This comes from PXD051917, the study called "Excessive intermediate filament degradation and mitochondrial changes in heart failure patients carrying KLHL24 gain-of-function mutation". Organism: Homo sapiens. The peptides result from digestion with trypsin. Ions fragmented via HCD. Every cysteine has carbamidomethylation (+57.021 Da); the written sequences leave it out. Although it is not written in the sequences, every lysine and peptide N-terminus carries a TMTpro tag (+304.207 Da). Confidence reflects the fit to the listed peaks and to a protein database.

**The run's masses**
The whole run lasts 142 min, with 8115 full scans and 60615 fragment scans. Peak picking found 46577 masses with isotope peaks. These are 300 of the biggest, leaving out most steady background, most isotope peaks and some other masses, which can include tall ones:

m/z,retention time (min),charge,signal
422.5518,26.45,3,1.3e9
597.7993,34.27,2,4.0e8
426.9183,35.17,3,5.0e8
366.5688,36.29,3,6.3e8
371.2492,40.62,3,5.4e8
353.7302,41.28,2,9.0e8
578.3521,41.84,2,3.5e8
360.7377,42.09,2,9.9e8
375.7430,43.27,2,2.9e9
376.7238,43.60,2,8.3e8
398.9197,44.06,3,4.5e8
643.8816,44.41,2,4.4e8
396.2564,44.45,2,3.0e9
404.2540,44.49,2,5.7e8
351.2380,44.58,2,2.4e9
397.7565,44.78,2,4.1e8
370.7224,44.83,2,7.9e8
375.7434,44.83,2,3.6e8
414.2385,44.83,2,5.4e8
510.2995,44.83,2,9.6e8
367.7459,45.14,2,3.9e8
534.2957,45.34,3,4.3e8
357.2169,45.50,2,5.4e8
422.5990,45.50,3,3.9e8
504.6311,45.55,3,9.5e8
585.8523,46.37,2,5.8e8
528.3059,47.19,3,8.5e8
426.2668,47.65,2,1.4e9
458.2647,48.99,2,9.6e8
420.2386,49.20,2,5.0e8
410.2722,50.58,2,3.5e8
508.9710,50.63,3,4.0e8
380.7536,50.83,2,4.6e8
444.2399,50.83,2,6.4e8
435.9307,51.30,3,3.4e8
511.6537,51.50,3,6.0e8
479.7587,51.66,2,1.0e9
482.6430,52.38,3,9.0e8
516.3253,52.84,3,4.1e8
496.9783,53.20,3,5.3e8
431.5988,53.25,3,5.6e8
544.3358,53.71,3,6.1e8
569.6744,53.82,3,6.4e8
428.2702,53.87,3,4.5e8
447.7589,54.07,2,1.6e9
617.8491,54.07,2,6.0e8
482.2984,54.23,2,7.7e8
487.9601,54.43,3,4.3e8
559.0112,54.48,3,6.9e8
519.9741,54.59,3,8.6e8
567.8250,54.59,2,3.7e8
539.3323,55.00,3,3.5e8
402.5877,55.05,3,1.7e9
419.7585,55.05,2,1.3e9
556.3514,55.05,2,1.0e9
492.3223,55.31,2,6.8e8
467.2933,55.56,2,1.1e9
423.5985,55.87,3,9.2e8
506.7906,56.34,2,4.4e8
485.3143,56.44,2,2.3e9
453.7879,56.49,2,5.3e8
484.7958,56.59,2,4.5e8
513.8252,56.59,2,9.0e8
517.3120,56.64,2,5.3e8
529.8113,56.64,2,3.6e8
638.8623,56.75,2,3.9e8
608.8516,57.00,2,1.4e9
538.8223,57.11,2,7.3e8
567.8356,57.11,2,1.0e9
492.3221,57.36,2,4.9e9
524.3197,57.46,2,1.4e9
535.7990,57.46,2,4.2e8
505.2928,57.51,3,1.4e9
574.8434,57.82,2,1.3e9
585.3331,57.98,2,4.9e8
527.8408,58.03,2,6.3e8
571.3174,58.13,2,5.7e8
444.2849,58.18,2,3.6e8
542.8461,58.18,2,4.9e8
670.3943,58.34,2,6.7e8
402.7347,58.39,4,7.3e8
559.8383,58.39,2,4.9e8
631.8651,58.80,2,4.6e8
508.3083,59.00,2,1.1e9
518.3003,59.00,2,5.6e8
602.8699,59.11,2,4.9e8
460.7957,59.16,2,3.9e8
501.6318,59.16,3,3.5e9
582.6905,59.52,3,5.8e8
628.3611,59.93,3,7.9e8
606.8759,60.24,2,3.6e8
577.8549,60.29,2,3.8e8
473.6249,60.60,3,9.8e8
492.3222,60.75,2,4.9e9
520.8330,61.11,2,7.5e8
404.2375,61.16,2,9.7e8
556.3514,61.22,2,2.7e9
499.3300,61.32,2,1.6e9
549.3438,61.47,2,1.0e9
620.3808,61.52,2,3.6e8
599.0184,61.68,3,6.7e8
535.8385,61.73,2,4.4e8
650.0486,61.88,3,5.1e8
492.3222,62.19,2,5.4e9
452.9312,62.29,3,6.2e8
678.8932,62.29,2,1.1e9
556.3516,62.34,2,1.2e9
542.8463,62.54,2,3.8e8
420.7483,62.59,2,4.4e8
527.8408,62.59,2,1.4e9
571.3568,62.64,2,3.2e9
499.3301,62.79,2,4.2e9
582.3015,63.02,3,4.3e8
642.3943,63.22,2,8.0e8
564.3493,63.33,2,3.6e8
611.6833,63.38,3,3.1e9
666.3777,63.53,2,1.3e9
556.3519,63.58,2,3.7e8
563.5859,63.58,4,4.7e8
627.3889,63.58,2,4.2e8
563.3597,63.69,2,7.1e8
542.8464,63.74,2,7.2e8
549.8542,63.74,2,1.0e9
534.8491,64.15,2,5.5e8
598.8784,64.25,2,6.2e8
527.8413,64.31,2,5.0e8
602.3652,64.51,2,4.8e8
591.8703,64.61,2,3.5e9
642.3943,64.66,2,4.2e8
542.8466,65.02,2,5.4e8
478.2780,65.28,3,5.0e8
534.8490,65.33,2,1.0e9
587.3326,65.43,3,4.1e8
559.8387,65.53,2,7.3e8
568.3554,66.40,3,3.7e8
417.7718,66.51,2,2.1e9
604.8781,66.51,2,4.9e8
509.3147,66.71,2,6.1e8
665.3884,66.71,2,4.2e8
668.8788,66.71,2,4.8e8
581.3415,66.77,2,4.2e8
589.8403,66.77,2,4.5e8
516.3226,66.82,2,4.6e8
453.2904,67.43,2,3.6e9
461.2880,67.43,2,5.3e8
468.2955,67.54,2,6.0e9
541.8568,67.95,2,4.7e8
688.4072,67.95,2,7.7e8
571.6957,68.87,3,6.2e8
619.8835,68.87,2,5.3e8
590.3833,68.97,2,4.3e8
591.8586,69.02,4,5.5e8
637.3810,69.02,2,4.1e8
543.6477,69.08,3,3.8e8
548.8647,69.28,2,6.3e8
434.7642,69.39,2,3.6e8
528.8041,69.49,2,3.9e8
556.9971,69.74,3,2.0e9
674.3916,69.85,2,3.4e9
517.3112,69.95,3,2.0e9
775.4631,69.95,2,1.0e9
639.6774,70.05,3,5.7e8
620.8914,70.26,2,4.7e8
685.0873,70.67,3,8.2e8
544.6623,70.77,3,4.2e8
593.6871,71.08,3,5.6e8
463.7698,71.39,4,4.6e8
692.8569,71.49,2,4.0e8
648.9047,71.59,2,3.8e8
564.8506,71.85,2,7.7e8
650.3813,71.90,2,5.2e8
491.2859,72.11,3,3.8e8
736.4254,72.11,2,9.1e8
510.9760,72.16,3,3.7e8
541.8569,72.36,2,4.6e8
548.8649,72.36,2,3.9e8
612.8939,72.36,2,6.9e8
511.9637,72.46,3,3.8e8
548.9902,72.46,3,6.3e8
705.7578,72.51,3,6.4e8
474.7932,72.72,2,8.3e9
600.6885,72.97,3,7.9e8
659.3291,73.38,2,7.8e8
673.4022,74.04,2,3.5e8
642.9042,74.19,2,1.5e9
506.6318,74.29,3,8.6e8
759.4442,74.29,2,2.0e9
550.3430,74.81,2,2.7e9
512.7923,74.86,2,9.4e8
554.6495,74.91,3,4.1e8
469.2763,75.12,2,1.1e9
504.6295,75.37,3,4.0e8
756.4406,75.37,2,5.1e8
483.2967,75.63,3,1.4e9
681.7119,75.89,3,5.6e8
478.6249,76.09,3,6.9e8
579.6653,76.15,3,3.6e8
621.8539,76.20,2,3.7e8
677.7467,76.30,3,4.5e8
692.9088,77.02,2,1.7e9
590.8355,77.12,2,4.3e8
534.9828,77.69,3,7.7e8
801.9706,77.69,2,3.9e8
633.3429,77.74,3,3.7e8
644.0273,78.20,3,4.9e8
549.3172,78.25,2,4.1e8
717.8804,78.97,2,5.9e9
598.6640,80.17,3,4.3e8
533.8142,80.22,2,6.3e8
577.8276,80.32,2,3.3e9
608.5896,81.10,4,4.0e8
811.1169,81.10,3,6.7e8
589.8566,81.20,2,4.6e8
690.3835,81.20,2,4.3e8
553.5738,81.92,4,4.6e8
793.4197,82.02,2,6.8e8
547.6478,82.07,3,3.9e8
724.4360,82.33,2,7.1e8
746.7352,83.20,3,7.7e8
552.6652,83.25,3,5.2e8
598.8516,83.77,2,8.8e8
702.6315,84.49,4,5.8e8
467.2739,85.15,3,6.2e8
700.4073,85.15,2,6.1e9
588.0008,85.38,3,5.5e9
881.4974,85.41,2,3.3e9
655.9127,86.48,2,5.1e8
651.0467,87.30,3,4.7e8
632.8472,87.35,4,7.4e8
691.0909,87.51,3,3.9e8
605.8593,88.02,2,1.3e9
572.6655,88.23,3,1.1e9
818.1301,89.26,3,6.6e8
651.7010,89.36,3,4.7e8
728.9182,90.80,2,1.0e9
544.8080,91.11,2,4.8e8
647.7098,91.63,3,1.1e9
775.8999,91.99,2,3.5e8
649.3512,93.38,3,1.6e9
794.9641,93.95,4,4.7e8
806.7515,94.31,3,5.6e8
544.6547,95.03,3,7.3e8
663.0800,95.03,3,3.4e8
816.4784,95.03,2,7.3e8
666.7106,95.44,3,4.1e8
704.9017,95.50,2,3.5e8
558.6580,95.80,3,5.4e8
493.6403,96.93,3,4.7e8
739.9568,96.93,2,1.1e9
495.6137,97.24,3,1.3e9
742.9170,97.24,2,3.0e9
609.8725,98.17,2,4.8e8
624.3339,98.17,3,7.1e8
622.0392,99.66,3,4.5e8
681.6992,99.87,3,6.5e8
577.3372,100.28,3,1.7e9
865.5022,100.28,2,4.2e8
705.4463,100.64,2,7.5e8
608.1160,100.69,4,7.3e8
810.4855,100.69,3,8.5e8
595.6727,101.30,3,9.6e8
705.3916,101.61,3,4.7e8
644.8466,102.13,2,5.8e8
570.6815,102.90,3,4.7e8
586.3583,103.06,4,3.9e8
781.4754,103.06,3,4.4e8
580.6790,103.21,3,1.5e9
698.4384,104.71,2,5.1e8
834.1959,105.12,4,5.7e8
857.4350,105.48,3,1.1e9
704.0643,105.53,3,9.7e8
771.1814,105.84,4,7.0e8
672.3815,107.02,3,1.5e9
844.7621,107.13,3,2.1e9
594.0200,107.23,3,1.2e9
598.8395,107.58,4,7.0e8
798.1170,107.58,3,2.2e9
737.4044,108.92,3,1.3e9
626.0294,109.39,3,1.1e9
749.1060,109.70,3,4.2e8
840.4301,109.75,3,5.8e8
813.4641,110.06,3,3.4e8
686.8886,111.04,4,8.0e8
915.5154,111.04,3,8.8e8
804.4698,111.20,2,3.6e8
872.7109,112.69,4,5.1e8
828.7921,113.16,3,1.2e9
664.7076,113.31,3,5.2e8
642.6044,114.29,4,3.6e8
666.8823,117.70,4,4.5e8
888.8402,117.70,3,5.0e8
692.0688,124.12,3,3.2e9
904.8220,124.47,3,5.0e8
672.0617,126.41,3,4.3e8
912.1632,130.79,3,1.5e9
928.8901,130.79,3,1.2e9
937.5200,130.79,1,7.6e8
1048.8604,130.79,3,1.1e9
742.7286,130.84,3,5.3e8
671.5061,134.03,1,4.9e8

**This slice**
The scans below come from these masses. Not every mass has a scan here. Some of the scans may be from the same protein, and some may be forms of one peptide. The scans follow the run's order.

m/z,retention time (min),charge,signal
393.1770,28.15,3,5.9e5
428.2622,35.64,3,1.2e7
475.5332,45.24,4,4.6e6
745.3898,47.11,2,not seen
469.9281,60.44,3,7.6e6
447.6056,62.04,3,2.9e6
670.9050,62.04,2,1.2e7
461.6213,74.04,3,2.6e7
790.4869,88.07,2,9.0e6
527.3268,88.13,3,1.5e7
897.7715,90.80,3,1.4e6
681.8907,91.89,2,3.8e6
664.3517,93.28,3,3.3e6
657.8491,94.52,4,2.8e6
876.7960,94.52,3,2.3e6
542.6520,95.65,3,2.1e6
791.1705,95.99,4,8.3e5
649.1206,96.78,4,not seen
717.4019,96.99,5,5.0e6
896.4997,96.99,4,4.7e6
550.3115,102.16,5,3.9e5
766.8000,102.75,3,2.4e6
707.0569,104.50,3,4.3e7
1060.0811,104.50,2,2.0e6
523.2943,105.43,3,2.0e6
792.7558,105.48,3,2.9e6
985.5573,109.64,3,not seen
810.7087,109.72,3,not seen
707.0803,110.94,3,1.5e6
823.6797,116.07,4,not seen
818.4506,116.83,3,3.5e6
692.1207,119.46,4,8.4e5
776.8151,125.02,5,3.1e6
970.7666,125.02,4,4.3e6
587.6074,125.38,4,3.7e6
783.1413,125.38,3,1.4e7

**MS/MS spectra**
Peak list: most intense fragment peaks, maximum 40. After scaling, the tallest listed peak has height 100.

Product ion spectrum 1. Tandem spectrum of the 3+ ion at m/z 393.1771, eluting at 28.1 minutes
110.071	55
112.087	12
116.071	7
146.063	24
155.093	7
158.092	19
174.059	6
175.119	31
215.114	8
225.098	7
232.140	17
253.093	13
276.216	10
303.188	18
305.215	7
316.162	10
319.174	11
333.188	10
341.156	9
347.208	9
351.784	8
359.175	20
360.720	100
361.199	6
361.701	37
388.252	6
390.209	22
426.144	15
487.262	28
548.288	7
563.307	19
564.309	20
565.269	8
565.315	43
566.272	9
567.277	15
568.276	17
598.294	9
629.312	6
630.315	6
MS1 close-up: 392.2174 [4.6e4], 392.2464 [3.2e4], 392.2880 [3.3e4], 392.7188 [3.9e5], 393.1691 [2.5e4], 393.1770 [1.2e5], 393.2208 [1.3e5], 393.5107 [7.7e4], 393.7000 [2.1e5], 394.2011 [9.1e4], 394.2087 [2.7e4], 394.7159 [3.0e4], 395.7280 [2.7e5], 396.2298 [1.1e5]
Peak assignments: -
Call: not identified

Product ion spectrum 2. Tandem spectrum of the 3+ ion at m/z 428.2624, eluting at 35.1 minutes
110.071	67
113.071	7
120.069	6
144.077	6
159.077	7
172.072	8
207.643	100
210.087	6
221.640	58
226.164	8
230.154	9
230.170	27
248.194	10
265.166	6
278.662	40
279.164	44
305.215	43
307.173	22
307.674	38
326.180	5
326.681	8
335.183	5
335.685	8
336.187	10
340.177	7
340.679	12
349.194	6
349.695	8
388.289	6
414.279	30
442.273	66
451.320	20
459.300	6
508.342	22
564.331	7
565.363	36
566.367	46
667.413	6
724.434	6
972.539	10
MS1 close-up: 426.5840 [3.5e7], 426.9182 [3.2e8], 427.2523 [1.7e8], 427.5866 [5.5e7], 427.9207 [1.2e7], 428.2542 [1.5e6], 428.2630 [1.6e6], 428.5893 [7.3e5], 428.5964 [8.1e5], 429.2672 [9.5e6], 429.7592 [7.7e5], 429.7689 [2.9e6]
Peak assignments: -
Call: no peptide assigned

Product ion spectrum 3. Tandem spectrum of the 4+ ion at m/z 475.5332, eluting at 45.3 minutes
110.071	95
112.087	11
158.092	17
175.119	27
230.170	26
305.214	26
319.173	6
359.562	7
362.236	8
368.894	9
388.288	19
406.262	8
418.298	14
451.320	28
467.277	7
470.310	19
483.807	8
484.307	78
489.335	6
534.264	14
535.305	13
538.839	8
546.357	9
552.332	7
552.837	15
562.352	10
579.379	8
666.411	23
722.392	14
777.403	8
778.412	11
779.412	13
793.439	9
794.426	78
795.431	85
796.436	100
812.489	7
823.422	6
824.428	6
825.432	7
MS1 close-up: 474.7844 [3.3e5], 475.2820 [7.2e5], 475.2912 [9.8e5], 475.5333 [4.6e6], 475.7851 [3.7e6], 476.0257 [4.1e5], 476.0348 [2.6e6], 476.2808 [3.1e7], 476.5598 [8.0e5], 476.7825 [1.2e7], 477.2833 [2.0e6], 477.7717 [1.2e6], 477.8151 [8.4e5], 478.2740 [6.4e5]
Peak assignments: 451.320 is y1; 579.379 is y2; 666.411 is y3; 406.262 is b1; 535.305 is b2; 484.307 is b3++; 552.837 is b4++; 368.894 is b4+++; 562.352 is y2-NH3; 110.071 is imm. H; 305.214 is cleaved tag
Call: TEKHESQK (prob. 0.99)

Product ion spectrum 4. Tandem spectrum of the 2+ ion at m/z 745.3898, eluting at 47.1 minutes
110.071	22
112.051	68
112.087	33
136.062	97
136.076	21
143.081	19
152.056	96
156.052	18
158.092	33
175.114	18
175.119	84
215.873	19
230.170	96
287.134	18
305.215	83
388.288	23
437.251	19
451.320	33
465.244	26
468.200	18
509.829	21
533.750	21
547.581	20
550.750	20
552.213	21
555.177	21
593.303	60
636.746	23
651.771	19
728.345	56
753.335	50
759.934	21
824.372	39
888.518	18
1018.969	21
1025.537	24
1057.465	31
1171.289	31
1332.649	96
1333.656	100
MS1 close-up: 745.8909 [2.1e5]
Peak assignments: 451.320 is y1; 1025.537 is y6; 465.244 is b1; 593.303 is b2; 753.335 is b3; 824.372 is b4; 437.251 is a1; 305.215 is cleaved tag
Call: CQCASQK (prob. 0.75) or other (prob. 0.25)

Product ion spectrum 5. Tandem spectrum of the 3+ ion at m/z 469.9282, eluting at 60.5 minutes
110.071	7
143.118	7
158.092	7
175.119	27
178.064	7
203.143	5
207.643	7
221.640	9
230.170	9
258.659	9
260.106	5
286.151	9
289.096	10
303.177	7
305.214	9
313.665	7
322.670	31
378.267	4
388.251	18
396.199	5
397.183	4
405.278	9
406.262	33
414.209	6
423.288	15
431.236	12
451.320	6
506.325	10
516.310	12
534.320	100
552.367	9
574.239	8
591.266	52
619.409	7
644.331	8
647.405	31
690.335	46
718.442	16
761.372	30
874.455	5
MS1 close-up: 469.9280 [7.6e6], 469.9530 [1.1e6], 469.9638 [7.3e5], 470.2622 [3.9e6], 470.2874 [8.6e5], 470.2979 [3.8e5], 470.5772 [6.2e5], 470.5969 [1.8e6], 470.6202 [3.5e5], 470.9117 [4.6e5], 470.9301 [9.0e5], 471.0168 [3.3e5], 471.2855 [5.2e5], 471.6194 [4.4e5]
Peak assignments: 175.119 is y1; 303.177 is y2; 431.236 is y3; 591.266 is y4; 690.335 is y5; 761.372 is y6; 874.455 is y7; 406.262 is b1; 534.320 is b2; 647.405 is b3; 718.442 is b4; 158.092 is y1-NH3; 286.151 is y2-NH3; 414.209 is y3-NH3; 574.239 is y4-NH3; 516.310 is b2-H2O; 378.267 is a1; 506.325 is a2; 619.409 is a3; 260.106 is int VC; 289.096 is int CQ; 305.214 is cleaved tag
Call: TQLAVCQQR (prob. 0.99)

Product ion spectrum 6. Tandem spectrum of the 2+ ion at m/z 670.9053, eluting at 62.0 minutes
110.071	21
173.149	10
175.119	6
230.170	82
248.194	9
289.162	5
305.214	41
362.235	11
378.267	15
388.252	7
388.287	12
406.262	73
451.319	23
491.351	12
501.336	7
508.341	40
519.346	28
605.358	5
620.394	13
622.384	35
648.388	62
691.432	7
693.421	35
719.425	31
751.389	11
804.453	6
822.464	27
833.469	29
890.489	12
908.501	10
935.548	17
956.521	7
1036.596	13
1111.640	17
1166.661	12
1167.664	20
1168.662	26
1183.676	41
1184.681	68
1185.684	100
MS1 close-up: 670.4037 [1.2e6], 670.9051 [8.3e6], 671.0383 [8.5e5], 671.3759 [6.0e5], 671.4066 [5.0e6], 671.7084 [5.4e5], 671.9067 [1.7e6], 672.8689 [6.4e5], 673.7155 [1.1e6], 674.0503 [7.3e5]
Peak assignments: 451.319 is y1; 508.341 is y2; 622.384 is y3; 693.421 is y4; 822.464 is y5; 935.548 is y6; 406.262 is b1; 519.346 is b2; 648.388 is b3; 719.425 is b4; 833.469 is b5; 890.489 is b6; 605.358 is y3-NH3; 804.453 is y5-H2O; 501.336 is b2-H2O; 378.267 is a1; 491.351 is a2; 620.394 is a3; 691.432 is a4; 305.214 is cleaved tag
Call: TIEANGK (prob. 0.99)

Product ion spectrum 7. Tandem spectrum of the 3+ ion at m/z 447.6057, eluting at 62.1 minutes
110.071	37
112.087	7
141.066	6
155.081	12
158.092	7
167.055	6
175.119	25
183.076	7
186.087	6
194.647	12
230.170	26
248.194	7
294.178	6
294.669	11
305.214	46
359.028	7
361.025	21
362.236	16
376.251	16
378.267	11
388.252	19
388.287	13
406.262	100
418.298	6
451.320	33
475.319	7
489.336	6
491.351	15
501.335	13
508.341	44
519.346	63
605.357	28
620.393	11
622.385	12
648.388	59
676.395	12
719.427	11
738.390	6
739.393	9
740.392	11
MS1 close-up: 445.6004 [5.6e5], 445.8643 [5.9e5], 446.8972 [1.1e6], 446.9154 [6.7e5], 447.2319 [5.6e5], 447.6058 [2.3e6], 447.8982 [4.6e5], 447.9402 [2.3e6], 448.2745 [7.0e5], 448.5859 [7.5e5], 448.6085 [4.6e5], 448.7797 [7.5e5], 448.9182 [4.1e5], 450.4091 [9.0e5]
The same neutral mass as scan 6, in a different charge state and at about the same time. Shared peaks include scan 6's b1, b2, b3, b4, y1, y2 and y3.
Peak assignments: 451.320 is y1; 508.341 is y2; 622.385 is y3; 406.262 is b1; 519.346 is b2; 648.388 is b3; 719.427 is b4; 605.357 is y3-NH3; 676.395 is y4-NH3; 501.335 is b2-H2O; 378.267 is a1; 491.351 is a2; 620.393 is a3; 158.092 is int AN-CO; 186.087 is int AN; 305.214 is cleaved tag
Call: TIEANGK (prob. 0.99)

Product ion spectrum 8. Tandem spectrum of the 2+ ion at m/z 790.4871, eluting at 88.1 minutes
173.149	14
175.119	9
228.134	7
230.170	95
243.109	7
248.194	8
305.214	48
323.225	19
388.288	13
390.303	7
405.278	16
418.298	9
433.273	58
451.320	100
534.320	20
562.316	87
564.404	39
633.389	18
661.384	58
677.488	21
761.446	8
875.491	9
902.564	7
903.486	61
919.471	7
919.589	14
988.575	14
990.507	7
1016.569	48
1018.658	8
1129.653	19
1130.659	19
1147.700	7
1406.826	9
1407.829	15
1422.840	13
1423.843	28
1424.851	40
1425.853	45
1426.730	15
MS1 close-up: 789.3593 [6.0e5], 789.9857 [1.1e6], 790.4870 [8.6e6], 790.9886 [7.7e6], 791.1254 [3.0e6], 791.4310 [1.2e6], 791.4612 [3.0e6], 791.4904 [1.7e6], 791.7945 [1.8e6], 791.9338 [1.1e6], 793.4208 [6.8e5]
Peak assignments: 451.320 is y1; 564.404 is y2; 677.488 is y3; 919.589 is y5; 1018.658 is y6; 1147.700 is y7; 433.273 is b1; 562.316 is b2; 661.384 is b3; 903.486 is b5; 1016.569 is b6; 1129.653 is b7; 902.564 is y5-NH3; 405.278 is a1; 534.320 is a2; 633.389 is a3; 875.491 is a5; 988.575 is a6; 228.134 is int VQ; 243.109 is int QN; 305.214 is cleaved tag; 1130.659 is b7 isotope
Call: QEVQNLIK (prob. 0.99)

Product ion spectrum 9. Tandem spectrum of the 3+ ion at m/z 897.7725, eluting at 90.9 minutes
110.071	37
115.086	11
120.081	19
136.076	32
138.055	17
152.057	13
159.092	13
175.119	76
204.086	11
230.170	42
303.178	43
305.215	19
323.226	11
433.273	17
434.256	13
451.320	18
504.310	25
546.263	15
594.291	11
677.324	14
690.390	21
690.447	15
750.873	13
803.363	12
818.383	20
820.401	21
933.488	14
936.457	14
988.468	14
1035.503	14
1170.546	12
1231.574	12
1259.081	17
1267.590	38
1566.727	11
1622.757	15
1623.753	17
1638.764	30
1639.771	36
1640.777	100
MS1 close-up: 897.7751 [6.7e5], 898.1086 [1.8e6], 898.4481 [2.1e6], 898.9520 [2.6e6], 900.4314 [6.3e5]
Peak assignments: 175.119 is y1; 303.178 is y2; 546.263 is y4; 803.363 is y6; 594.291 is y9++; 750.873 is y12++; 936.457 is y15++; 434.256 is b1; 820.401 is b4; 933.488 is b5; 1170.546 is y9-NH3; 305.215 is cleaved tag
Call: EQEELEEALEVERQENEQR (prob. 0.99)

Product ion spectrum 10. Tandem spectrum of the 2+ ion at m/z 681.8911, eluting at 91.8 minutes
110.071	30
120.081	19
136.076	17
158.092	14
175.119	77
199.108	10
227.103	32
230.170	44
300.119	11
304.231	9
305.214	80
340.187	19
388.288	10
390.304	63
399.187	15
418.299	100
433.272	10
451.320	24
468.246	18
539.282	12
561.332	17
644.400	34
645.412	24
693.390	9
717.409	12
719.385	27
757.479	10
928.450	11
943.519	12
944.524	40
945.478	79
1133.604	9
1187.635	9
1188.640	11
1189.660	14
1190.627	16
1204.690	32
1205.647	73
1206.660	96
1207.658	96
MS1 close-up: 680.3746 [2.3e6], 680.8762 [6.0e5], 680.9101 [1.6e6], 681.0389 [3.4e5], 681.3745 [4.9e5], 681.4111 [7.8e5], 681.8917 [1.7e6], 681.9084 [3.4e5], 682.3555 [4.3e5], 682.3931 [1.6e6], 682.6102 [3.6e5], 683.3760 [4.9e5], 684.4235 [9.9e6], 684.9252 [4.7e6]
Peak assignments: 175.119 is y1; 719.385 is y6; 945.478 is y8; 418.299 is b1; 644.400 is b3; 757.479 is b4; 158.092 is y1-NH3; 928.450 is y8-NH3; 390.304 is a1; 340.187 is int PEI; 468.246 is int PEIQ; 539.282 is int PEIQA; 305.214 is cleaved tag
Call: IPEIQATMR (prob. 0.99)

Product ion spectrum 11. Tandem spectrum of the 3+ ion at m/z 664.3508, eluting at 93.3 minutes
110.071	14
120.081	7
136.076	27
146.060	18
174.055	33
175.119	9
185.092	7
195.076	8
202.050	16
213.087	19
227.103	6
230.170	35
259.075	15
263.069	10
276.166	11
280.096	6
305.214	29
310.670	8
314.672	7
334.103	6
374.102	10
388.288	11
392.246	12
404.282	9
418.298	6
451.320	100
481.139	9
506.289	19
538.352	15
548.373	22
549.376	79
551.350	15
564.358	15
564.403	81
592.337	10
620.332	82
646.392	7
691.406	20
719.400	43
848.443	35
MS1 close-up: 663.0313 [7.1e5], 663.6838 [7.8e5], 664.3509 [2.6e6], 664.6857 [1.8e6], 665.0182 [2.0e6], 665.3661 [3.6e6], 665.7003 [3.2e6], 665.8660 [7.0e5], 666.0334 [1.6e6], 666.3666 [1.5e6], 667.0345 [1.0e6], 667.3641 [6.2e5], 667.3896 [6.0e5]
Peak assignments: -
Call: no peptide assigned

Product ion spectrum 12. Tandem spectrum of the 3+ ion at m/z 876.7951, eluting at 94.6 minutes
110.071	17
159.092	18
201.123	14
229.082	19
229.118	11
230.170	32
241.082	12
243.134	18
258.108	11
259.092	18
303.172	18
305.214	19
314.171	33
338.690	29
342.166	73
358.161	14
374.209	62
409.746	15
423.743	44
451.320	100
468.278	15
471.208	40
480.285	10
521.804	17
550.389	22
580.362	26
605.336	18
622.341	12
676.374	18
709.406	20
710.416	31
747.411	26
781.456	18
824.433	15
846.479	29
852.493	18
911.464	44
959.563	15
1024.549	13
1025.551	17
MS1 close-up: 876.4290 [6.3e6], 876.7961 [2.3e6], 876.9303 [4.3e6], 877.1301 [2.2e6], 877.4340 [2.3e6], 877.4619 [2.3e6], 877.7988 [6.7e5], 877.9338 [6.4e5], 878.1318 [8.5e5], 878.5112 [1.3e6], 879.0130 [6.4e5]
Peak assignments: 451.320 is y1; 550.389 is y2; 710.416 is y3; 781.456 is y4; 852.493 is y5; 468.278 is b1; 605.336 is b2; 303.172 is b2++; 676.374 is b3; 338.690 is b3++; 747.411 is b4; 374.209 is b4++; 846.479 is b5; 423.743 is b5++; 959.563 is b6; 480.285 is b6++; 824.433 is b12++; 521.804 is b7-H2O++; 622.341 is b9-H2O++; 110.071 is imm. H; 159.092 is imm. W; 305.214 is cleaved tag
Call: YHAAVLTNSAEWEAACVK (prob. 0.99)

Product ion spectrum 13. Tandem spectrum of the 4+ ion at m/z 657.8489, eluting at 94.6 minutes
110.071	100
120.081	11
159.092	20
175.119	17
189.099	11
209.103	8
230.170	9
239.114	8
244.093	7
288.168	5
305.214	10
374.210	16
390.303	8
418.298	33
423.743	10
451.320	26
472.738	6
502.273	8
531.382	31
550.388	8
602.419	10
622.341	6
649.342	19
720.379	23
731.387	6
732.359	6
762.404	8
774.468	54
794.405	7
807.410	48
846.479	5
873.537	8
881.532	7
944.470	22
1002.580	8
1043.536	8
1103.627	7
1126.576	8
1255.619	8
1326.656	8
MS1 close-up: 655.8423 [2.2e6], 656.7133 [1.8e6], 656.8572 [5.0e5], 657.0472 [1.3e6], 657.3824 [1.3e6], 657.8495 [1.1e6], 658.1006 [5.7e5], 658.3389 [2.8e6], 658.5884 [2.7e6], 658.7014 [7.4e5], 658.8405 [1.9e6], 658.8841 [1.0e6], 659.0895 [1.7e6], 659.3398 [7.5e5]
The same neutral mass as scan 12, at another charge and at about the same time. Shared peaks include scan 12's b4++, b5, b5++, y1 and y2.
Peak assignments: 451.320 is y1; 550.388 is y2; 374.210 is b4++; 846.479 is b5; 423.743 is b5++; 731.387 is b11++; 622.341 is b9-H2O++; 110.071 is imm. H; 159.092 is imm. W; 305.214 is cleaved tag
Call: YHAAVLTNSAEWEAACVK (prob. 0.90)
Looks chimeric with: ILAGDVETHAEM[+15.9949]VHSAFQAQR/4 at m/z 658.34, with 175.119 is y1; 502.273 is y4; 531.382 is b2; 602.419 is b3; 649.342 is y5; 720.379 is y6; 774.468 is b5; 807.410 is y7; 873.537 is b6; 944.470 is y8; 1002.580 is b7; 1043.536 is y9; 1103.627 is b8

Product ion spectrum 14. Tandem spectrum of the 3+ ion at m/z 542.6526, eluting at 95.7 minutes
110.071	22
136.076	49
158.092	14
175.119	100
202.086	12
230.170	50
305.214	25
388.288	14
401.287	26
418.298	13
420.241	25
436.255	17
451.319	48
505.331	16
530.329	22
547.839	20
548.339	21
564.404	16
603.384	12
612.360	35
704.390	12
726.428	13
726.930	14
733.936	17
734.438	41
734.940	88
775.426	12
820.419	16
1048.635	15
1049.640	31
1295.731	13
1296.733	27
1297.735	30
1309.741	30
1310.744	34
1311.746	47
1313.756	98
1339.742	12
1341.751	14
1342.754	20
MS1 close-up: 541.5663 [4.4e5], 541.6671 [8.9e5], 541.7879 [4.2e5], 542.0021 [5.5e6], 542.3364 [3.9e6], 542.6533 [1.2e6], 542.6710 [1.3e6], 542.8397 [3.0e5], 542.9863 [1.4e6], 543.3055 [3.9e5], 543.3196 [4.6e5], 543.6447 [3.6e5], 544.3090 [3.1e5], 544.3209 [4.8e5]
Peak assignments: -
Call: unassigned

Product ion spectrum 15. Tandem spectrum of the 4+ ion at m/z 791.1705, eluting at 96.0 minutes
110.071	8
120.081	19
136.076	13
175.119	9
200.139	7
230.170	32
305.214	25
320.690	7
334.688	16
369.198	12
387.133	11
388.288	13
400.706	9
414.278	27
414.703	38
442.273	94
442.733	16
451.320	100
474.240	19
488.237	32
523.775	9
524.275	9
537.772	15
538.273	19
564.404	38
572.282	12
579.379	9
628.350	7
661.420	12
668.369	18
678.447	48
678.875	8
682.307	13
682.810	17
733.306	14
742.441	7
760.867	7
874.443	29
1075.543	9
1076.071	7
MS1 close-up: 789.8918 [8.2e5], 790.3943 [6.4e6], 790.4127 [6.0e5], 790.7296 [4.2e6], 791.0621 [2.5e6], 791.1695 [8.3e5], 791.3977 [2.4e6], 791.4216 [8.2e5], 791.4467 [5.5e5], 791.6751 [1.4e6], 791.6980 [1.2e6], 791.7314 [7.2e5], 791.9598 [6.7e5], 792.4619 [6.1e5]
Peak assignments: 451.320 is y1; 579.379 is y2; 742.441 is y3; 628.350 is b6++; 678.875 is b7++; 874.443 is b10++; 120.081 is imm. F; 136.076 is imm. Y; 305.214 is cleaved tag
Call: MDKNASTFEDVTQVSSAYQK (prob. 0.90)

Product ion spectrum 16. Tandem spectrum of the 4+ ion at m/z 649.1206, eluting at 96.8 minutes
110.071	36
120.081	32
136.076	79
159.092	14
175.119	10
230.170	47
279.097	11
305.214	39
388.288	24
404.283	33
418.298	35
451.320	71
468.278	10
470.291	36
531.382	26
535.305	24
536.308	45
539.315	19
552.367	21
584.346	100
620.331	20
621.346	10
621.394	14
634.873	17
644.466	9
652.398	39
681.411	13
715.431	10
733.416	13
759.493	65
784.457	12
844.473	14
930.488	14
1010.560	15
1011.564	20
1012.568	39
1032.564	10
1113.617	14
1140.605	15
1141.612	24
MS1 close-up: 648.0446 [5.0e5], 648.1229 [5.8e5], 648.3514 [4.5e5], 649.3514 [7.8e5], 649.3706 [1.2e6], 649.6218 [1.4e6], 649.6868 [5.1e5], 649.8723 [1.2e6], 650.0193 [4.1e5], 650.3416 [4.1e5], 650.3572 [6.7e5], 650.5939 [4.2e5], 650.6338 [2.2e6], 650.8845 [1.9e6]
Peak assignments: 451.320 is y1; 1032.564 is y6; 418.298 is b1; 531.382 is b2; 644.466 is b3; 759.493 is b4; 1113.617 is y7-H2O; 110.071 is imm. H; 305.214 is cleaved tag
Call: IILDIQPGGNHVIEDSHK (prob. 0.85) or other (prob. 0.15)

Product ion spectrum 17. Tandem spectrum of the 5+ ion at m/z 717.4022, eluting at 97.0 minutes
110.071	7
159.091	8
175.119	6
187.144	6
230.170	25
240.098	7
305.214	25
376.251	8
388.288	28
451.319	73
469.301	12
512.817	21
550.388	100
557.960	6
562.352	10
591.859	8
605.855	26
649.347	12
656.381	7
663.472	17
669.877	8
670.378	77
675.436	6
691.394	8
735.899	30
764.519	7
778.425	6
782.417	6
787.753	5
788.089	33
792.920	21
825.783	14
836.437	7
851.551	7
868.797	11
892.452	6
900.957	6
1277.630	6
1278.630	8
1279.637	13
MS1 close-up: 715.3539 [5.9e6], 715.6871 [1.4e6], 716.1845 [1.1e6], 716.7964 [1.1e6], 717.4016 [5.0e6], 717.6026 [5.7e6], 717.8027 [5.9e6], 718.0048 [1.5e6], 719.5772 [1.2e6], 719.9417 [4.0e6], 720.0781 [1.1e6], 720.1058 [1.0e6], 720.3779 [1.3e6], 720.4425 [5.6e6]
Peak assignments: 451.319 is y1; 550.388 is y2; 663.472 is y3; 764.519 is y4; 851.551 is y5; 376.251 is b1; 469.301 is b3++; 512.817 is b4++; 605.855 is b5++; 670.378 is b6++; 735.899 is b7++; 792.920 is b8++; 836.437 is b9++; 900.957 is b10++; 788.089 is b12+++; 825.783 is b13+++; 868.797 is b14+++; 892.452 is b10-NH3++; 562.352 is int KE; 675.436 is int EKL; 691.394 is int EEK; 778.425 is int SEEK; 159.091 is imm. W; 305.214 is cleaved tag
Call: AKESWEMNSEEKLEQSTIVK (prob. 0.99)

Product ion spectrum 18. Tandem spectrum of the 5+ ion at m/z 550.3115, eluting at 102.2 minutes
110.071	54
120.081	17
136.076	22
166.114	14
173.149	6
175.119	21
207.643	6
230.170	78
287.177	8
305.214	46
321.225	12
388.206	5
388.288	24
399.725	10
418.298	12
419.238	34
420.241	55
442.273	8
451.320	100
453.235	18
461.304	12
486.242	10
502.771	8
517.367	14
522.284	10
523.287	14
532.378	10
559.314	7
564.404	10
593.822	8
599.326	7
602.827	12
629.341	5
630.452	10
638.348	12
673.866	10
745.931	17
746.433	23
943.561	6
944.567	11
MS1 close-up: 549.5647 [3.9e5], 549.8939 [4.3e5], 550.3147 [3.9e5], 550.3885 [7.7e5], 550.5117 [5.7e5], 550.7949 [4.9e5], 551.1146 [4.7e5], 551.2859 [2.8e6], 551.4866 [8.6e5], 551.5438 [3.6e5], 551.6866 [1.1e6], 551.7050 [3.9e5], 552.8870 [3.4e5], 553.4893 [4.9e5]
Peak assignments: 175.119 is y1; 486.242 is y4; 599.326 is y5; 420.241 is b1; 453.235 is b5++; 502.771 is b6++; 559.314 is b7++; 602.827 is b8++; 638.348 is b9++; 673.866 is b10++; 593.822 is b8-H2O++; 629.341 is b9-H2O++; 110.071 is imm. H; 305.214 is cleaved tag
Call: DRDVDVLSAALKEQLSHSR (prob. 0.99)

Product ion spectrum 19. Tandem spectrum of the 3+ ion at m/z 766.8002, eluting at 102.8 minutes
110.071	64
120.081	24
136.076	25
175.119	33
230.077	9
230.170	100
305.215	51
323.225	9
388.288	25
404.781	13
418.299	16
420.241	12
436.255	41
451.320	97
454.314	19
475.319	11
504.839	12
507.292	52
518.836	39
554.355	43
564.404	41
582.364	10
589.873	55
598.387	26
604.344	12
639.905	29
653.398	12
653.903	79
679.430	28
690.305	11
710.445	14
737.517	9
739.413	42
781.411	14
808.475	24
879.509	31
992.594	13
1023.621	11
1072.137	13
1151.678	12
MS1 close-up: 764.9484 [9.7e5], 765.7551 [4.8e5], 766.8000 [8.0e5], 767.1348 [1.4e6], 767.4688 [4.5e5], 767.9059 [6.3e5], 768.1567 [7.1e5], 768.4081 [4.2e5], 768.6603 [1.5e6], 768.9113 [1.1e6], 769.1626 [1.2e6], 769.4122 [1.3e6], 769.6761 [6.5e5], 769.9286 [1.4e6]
Peak assignments: 451.320 is y1; 564.404 is y2; 679.430 is y3; 808.475 is y4; 879.509 is y5; 992.594 is y6; 737.517 is b1; 404.781 is b2++; 454.314 is b3++; 518.836 is b4++; 554.355 is b5++; 589.873 is b6++; 653.903 is b7++; 710.445 is b8++; 305.215 is cleaved tag
Call: KAVEAAQLAEDLK (prob. 0.99)

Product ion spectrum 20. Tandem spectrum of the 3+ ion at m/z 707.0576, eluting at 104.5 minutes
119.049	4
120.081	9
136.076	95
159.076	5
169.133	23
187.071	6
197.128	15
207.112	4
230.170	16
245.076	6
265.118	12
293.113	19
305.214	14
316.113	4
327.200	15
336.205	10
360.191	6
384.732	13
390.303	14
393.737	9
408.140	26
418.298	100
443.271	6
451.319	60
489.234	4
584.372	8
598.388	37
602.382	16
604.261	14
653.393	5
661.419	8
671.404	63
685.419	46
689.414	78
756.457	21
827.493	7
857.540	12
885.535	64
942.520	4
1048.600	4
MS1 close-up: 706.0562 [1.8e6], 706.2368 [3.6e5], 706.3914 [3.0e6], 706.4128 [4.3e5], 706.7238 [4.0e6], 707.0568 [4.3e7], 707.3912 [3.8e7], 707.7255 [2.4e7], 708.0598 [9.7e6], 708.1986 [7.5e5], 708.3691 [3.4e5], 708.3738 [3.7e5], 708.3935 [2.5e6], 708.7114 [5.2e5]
Peak assignments: 451.319 is y1; 598.388 is y2; 685.419 is y3; 756.457 is y4; 827.493 is y5; 942.520 is y6; 418.298 is b1; 602.382 is b3; 689.414 is b4; 885.535 is b6; 1048.600 is b7; 584.372 is b3-H2O; 671.404 is b4-H2O; 390.303 is a1; 661.419 is a4; 857.540 is a6; 159.076 is int AS; 169.133 is int PV-CO; 187.071 is int DA; 197.128 is int PV; 245.076 is int ED; 265.118 is int YE-CO; 293.113 is int YE; 316.113 is int EDA; 360.191 is int PVY; 408.140 is int YED; 489.234 is int PVYE; 604.261 is int PVYED; 120.081 is imm. F; 136.076 is imm. Y; 305.214 is cleaved tag
Call: LPSSPVYEDAASFK (prob. 0.99)

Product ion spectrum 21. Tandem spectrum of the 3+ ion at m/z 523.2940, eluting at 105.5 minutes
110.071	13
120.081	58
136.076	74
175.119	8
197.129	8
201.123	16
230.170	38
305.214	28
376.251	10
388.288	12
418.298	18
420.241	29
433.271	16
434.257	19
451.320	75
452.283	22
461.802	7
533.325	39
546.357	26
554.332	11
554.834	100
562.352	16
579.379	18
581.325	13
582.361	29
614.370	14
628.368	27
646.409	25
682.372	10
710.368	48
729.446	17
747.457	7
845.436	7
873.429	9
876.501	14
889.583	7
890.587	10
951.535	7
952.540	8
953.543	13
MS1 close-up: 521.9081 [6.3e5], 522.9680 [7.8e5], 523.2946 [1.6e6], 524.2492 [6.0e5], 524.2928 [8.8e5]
Peak assignments: 451.320 is y1; 582.361 is y2; 434.257 is b1; 581.325 is b2; 710.368 is b3; 873.429 is b4; 682.372 is a3; 845.436 is a4; 120.081 is imm. F; 136.076 is imm. Y; 305.214 is cleaved tag
Call: EFEYLMK (prob. 0.99)

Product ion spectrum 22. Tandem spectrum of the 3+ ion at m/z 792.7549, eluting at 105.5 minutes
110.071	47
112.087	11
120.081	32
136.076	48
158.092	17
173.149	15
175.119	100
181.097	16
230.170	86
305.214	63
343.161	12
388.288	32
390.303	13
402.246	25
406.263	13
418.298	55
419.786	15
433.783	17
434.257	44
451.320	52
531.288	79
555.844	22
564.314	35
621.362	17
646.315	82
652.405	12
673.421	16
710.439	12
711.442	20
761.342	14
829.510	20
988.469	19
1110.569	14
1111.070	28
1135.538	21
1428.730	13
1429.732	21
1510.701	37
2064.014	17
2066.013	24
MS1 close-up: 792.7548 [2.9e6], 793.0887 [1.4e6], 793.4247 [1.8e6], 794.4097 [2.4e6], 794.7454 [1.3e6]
Peak assignments: 175.119 is y1; 402.246 is y3; 531.288 is y4; 646.315 is y5; 761.342 is y6; 988.469 is y8; 1135.538 is y9; 1510.701 is y12; 434.257 is b1; 433.783 is b2++; 555.844 is b4++; 621.362 is b5++; 158.092 is y1-NH3; 406.263 is a1; 343.161 is int NLD; 112.087 is imm. R-NH3; 120.081 is imm. F; 305.214 is cleaved tag
Call: EKPFMFNLDDENIR (prob. 0.99)

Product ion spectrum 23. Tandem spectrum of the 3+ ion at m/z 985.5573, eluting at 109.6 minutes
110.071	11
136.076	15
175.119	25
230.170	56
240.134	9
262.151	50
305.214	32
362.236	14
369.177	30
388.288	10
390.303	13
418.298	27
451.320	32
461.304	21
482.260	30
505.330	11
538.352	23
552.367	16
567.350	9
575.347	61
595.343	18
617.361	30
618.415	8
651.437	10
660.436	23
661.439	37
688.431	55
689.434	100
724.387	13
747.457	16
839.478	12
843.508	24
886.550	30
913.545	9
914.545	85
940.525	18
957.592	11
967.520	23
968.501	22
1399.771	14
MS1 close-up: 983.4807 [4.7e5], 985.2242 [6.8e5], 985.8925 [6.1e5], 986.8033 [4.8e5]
Peak assignments: 451.320 is y1; 552.367 is y2; 839.478 is y5; 940.525 is y6; 914.545 is y11++; 418.298 is b1; 505.330 is b2; 618.415 is b3; 747.457 is b4; 390.303 is a1; 136.076 is imm. Y; 305.214 is cleaved tag
Call: ISLEYSELQDKVTSAETK as its M+1 isotope (prob. 0.99)

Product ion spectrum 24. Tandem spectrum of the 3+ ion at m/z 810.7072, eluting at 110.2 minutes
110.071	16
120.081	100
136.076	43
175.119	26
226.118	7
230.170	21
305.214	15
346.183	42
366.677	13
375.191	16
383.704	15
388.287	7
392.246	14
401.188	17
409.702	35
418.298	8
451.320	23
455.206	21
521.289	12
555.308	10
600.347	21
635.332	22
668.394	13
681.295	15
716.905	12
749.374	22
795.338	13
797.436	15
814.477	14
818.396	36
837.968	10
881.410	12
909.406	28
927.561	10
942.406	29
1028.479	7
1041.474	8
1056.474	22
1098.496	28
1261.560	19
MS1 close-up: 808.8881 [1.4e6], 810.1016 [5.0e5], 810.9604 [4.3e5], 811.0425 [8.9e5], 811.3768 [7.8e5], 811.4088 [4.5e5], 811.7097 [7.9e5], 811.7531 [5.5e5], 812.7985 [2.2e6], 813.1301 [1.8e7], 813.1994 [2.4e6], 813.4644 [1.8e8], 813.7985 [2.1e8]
Peak assignments: 175.119 is y1; 346.183 is y3; 681.295 is y6; 795.338 is y7; 942.406 is y8; 1041.474 is y9; 1098.496 is y10; 1261.560 is y11; 392.246 is b1; 521.289 is b2; 635.332 is b3; 749.374 is b4; 909.406 is b5; 1056.474 is b6; 881.410 is a5; 1028.479 is a6; 120.081 is imm. F; 136.076 is imm. Y; 305.214 is cleaved tag
Call: SENNCFLYGVFNGYDGNR (prob. 0.99)
Looks chimeric with: YSIENTDSSSLLTIPQVTR/3 at m/z 810.10, with 555.308 is b2; 600.347 is y5; 668.394 is b3; 797.436 is b4; 814.477 is y7; 927.561 is y8

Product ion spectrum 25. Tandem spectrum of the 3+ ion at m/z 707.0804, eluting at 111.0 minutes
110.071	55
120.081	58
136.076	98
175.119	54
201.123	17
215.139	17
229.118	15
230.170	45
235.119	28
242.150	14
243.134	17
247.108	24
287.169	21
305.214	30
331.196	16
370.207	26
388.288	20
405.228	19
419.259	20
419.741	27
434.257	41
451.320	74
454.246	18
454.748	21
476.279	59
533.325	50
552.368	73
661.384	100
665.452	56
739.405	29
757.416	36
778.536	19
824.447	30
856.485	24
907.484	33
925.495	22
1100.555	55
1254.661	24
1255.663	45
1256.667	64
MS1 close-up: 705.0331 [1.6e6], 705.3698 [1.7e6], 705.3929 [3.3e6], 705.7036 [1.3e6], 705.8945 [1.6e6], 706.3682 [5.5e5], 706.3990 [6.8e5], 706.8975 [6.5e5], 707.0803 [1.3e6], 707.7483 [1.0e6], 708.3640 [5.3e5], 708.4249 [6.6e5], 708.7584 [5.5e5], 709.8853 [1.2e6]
Peak assignments: 451.320 is y1; 552.368 is y2; 665.452 is y3; 778.536 is y4; 419.259 is b1; 476.279 is b2; 757.416 is b5; 856.485 is b6; 1100.555 is b8; 739.405 is b5-H2O; 305.214 is cleaved tag
Call: NGPPSVEDLQILTK (prob. 0.99)

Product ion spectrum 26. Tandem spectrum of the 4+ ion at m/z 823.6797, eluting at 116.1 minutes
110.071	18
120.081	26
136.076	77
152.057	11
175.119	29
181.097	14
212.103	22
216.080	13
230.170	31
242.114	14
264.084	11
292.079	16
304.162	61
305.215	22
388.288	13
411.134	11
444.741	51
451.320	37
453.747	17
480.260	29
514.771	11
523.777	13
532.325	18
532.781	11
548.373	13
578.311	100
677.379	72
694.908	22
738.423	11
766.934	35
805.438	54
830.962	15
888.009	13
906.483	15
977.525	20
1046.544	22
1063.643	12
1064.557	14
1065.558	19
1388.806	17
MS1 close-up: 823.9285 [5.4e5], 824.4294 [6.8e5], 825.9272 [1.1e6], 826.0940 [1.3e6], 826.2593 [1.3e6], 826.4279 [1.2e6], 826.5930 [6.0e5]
Peak assignments: 175.119 is y1; 304.162 is y2; 1063.643 is y6; 532.325 is y6++; 1388.806 is y9; 694.908 is y9++; 738.423 is y10++; 766.934 is y11++; 830.962 is y12++; 578.311 is b3; 677.379 is b4; 805.438 is b5; 906.483 is b6; 977.525 is b7; 1064.557 is b8; 1046.544 is b8-H2O; 242.114 is int GSP; 264.084 is int CM-CO; 292.079 is int CM; 411.134 is int SYC; 136.076 is imm. Y; 305.215 is cleaved tag; 1065.558 is b8 isotope
Call: TGDVQTASYCMLQGSPLDVLKDER (prob. 0.99)

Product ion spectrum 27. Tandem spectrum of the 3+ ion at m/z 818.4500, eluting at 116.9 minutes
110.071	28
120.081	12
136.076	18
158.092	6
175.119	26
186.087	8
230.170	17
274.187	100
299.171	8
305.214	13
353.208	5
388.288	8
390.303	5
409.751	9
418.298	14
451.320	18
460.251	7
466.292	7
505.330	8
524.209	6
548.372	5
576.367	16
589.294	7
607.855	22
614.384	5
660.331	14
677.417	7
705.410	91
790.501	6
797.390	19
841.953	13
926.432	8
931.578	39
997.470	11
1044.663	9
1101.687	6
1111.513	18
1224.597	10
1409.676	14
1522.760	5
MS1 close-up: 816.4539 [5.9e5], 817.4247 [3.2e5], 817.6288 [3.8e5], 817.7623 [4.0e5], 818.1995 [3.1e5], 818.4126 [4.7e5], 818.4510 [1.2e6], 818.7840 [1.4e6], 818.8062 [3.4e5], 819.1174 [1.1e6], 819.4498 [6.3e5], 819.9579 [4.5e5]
Peak assignments: 175.119 is y1; 274.187 is y2; 460.251 is y4; 589.294 is y5; 660.331 is y6; 797.390 is y7; 926.432 is y8; 997.470 is y9; 1111.513 is y10; 1224.597 is y11; 1409.676 is y13; 1522.760 is y14; 418.298 is b1; 505.330 is b2; 576.367 is b3; 705.410 is b4; 931.578 is b6; 1044.663 is b7; 1101.687 is b8; 158.092 is y1-NH3; 390.303 is a1; 548.372 is a3; 677.417 is a4; 186.087 is int GQ; 299.171 is int LGQ; 110.071 is imm. H; 305.214 is cleaved tag
Call: LSAELLLGQLNAEHAEADVR (prob. 0.99)

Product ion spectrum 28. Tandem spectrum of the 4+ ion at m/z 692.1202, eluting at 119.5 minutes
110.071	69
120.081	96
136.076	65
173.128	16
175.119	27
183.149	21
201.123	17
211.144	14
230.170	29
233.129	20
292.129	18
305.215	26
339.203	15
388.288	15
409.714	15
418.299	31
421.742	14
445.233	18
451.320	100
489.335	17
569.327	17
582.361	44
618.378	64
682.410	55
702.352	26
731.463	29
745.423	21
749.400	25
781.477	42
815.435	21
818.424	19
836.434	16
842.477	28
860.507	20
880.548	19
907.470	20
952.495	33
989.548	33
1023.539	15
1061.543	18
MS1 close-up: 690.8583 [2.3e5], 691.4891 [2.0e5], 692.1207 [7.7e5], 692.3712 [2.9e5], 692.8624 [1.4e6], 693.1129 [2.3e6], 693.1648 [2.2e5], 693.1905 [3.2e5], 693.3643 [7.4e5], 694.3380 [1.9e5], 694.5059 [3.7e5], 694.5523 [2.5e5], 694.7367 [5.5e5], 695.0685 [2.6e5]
Peak assignments: 451.320 is y1; 582.361 is y2; 745.423 is y3; 842.477 is y4; 421.742 is y4++; 418.299 is b1; 749.400 is b4; 836.434 is b5; 907.470 is b6; 818.424 is b5-H2O; 1061.543 is b8-H2O; 136.076 is imm. Y; 305.215 is cleaved tag
Call: LSEDSAATLLSINSDTPYMK as its M+1 isotope (prob. 0.90)

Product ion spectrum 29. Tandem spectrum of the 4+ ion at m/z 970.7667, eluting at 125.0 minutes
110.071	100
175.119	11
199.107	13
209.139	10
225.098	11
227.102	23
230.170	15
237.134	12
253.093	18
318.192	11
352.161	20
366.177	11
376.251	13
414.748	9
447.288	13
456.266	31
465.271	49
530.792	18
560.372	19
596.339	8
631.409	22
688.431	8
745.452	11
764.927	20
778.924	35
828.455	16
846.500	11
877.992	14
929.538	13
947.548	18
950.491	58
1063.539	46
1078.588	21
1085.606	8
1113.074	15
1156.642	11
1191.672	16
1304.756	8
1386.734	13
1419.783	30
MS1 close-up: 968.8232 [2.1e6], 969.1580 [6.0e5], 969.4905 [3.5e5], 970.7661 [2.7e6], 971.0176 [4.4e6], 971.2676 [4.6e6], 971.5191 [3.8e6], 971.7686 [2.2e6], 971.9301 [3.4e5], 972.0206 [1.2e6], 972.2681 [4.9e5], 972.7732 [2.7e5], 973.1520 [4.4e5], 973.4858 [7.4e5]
Peak assignments: 175.119 is y1; 1085.606 is y5; 1156.642 is y6; 1386.734 is y8; 950.491 is y13++; 1063.539 is y15++; 1113.074 is y16++; 376.251 is b1; 447.288 is b2; 560.372 is b3; 631.409 is b4; 688.431 is b5; 745.452 is b6; 846.500 is b7; 947.548 is b8; 1078.588 is b9; 1191.672 is b10; 1304.756 is b11; 1419.783 is b12; 778.924 is b13++; 828.455 is b14++; 877.992 is b15++; 929.538 is b8-H2O; 199.107 is int PE-CO; 209.139 is int HV-CO; 225.098 is int DH-CO; 227.102 is int PE; 237.134 is int HV; 253.093 is int DH; 352.161 is int DHV; 366.177 is int IDH; 110.071 is imm. H
Call: AALAGGTTMIIDHVVPEPESSLTEAYEKWR (prob. 0.99)

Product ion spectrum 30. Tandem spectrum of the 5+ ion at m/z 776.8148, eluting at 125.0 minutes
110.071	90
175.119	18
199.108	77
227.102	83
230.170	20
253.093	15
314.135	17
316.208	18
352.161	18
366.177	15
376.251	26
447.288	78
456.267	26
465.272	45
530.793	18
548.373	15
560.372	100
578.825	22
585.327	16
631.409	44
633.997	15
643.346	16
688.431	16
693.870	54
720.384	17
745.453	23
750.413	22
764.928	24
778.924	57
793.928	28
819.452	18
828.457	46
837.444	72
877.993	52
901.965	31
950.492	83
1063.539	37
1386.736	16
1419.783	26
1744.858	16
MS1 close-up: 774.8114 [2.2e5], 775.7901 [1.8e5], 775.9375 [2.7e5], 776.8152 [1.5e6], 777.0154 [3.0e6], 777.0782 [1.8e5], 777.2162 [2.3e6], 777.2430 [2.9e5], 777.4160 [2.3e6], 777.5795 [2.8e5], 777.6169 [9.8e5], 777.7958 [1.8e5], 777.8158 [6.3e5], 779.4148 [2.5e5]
Same neutral mass as scan 29, in a different charge state and at about the same time. The peaks in common include scan 29's b12, b13++, b14++, b15++, y1, y8, y13++ and y15++.
Peak assignments: 175.119 is y1; 578.825 is y6++; 643.346 is y7++; 1386.736 is y8; 693.870 is y8++; 750.413 is y9++; 793.928 is y10++; 837.444 is y11++; 901.965 is y12++; 950.492 is y13++; 633.997 is y13+++; 1063.539 is y15++; 376.251 is b1; 447.288 is b2; 560.372 is b3; 631.409 is b4; 688.431 is b5; 745.453 is b6; 1419.783 is b12; 778.924 is b13++; 828.457 is b14++; 877.993 is b15++; 819.452 is b14-H2O++; 199.108 is int PE-CO; 227.102 is int PE; 253.093 is int DH; 314.135 is int PES; 352.161 is int DHV; 366.177 is int IDH; 110.071 is imm. H
Call: AALAGGTTMIIDHVVPEPESSLTEAYEKWR (prob. 0.99)

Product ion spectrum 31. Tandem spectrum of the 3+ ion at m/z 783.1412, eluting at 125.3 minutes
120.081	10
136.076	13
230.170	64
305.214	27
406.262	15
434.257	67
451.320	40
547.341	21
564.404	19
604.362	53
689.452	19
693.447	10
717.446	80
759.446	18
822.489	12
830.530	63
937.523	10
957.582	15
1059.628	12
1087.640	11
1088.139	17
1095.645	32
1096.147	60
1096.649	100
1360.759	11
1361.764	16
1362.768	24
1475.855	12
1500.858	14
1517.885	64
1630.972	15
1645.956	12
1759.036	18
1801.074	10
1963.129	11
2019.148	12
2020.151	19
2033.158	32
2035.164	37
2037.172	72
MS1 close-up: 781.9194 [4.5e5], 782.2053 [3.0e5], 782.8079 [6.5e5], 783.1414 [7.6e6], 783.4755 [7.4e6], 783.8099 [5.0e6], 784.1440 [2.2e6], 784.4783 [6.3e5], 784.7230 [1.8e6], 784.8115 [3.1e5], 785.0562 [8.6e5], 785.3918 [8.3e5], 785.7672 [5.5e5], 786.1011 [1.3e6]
Peak assignments: 451.320 is y1; 564.404 is y2; 693.447 is y3; 822.489 is y4; 937.523 is y5; 1517.885 is y10; 759.446 is y10++; 1630.972 is y11; 1801.074 is y13; 957.582 is y14++; 434.257 is b1; 547.341 is b2; 604.362 is b3; 717.446 is b4; 830.530 is b5; 1500.858 is y10-NH3; 406.262 is a1; 689.452 is a4; 305.214 is cleaved tag
Call: ELGIIPTIIRDEELK (prob. 0.99)

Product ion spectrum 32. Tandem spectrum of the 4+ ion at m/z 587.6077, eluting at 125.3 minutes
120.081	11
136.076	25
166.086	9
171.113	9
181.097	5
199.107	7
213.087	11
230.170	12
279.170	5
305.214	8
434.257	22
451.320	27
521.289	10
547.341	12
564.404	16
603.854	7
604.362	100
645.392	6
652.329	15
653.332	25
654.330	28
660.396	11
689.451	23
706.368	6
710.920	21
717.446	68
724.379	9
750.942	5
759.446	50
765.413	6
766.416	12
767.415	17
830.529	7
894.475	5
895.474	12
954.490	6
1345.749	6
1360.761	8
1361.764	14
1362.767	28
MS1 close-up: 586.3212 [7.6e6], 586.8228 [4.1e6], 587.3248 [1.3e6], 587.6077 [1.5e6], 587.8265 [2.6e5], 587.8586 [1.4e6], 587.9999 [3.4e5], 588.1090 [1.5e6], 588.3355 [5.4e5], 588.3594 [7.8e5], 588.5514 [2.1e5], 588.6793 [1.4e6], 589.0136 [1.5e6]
The same neutral mass as scan 31, in a different charge state and at about the same time. Recurring here: scan 31's b1, b2, b3, b4, b5, y1, y2 and y10++.
Peak assignments: 451.320 is y1; 564.404 is y2; 603.854 is y7++; 660.396 is y8++; 710.920 is y9++; 759.446 is y10++; 434.257 is b1; 547.341 is b2; 604.362 is b3; 717.446 is b4; 830.529 is b5; 689.451 is a4; 171.113 is int LG; 181.097 is int PT-H2O; 199.107 is int PT; 305.214 is cleaved tag
Call: ELGIIPTIIRDEELK (prob. 0.99)

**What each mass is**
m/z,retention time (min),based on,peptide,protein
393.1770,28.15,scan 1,unknown,-
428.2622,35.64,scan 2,unknown,-
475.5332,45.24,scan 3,TEKHESQK,CTTN
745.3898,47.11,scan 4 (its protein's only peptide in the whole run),CQCASQK (uncertain),"EDN1, if the peptide is right (rests on one peptide)"
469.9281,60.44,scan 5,TQLAVCQQR,FKBP4
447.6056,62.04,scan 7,TIEANGK,DPYSL3
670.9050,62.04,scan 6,TIEANGK,DPYSL3
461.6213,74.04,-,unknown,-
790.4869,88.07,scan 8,QEVQNLIK,DPYSL3
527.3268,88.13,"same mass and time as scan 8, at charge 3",QEVQNLIK,DPYSL3
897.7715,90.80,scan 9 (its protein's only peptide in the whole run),EQEELEEALEVERQENEQR,MNAT1 (rests on one peptide)
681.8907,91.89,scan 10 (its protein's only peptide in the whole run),IPEIQATMR,CHMP3 (rests on one peptide)
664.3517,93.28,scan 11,unknown,-
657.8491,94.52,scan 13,YHAAVLTNSAEWEAACVK,NPEPL1
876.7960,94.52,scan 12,YHAAVLTNSAEWEAACVK,NPEPL1
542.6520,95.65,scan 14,unknown,-
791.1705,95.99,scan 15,MDKNASTFEDVTQVSSAYQK,CTTN
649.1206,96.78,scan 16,IILDIQPGGNHVIEDSHK,PREPL
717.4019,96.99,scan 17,AKESWEMNSEEKLEQSTIVK,FKBP4
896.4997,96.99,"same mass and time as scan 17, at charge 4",AKESWEMNSEEKLEQSTIVK,FKBP4
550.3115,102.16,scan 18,DRDVDVLSAALKEQLSHSR,CCDC51
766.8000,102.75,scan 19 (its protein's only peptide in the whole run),KAVEAAQLAEDLK,RNF40 (rests on one peptide)
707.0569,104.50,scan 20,LPSSPVYEDAASFK,CTTN
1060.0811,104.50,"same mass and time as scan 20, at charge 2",LPSSPVYEDAASFK,CTTN
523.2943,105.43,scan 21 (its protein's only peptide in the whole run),EFEYLMK,FOXK2 (rests on one peptide)
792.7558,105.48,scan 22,EKPFMFNLDDENIR,PLEKHA2
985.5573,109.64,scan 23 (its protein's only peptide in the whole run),ISLEYSELQDKVTSAETK as its M+1 isotope,RNF40 (rests on one peptide)
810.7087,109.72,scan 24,SENNCFLYGVFNGYDGNR,TAB1
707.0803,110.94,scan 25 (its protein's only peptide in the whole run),NGPPSVEDLQILTK,FEZ2 (rests on one peptide)
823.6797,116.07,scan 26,TGDVQTASYCMLQGSPLDVLKDER,MIOS
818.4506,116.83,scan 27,LSAELLLGQLNAEHAEADVR,TAB1
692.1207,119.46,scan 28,LSEDSAATLLSINSDTPYMK as its M+1 isotope,MIOS
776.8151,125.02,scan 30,AALAGGTTMIIDHVVPEPESSLTEAYEKWR,DPYSL3
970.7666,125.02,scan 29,AALAGGTTMIIDHVVPEPESSLTEAYEKWR,DPYSL3
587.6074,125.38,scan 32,ELGIIPTIIRDEELK,NPEPL1
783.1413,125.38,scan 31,ELGIIPTIIRDEELK,NPEPL1

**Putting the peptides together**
- Scans 3, 15 and 20: 3 peptides of Src substrate cortactin (CTTN, Q14247). These scans cover residues 219-226, 317-336 and 415-428 of its 550 residues.
- Scans 5 and 17: 2 peptides of Peptidyl-prolyl cis-trans isomerase FKBP4 (FKBP4, Q02790). These scans cover residues 255-274 and 391-399 of its 459 residues.
- Scans 6, 7, 8, 29 and 30: 3 peptides of Dihydropyrimidinase-related protein 3 (DPYSL3, Q14195). These scans cover residues 57-63, 95-124 and 150-157 of its 570 residues.
- Scans 12, 13, 31 and 32: 2 peptides of Probable aminopeptidase NPEPL1 (NPEPL1, Q8NDH3). These scans cover residues 207-221 and 382-399 of its 523 residues.
- Scans 19 and 23: 2 peptides of E3 ubiquitin-protein ligase BRE1B (RNF40, O75150). These scans cover residues 254-271 and 862-874 of its 1001 residues.
- Scans 24 and 27: 2 peptides of TGF-beta-activated kinase 1 and MAP3K7-binding protein 1 (TAB1, Q15750). These scans cover residues 58-75 and 84-103 of its 504 residues.
- Scans 26 and 28: 2 peptides of GATOR2 complex protein MIOS (MIOS, Q9NXC5). These scans cover residues 45-64 and 669-692 of its 875 residues.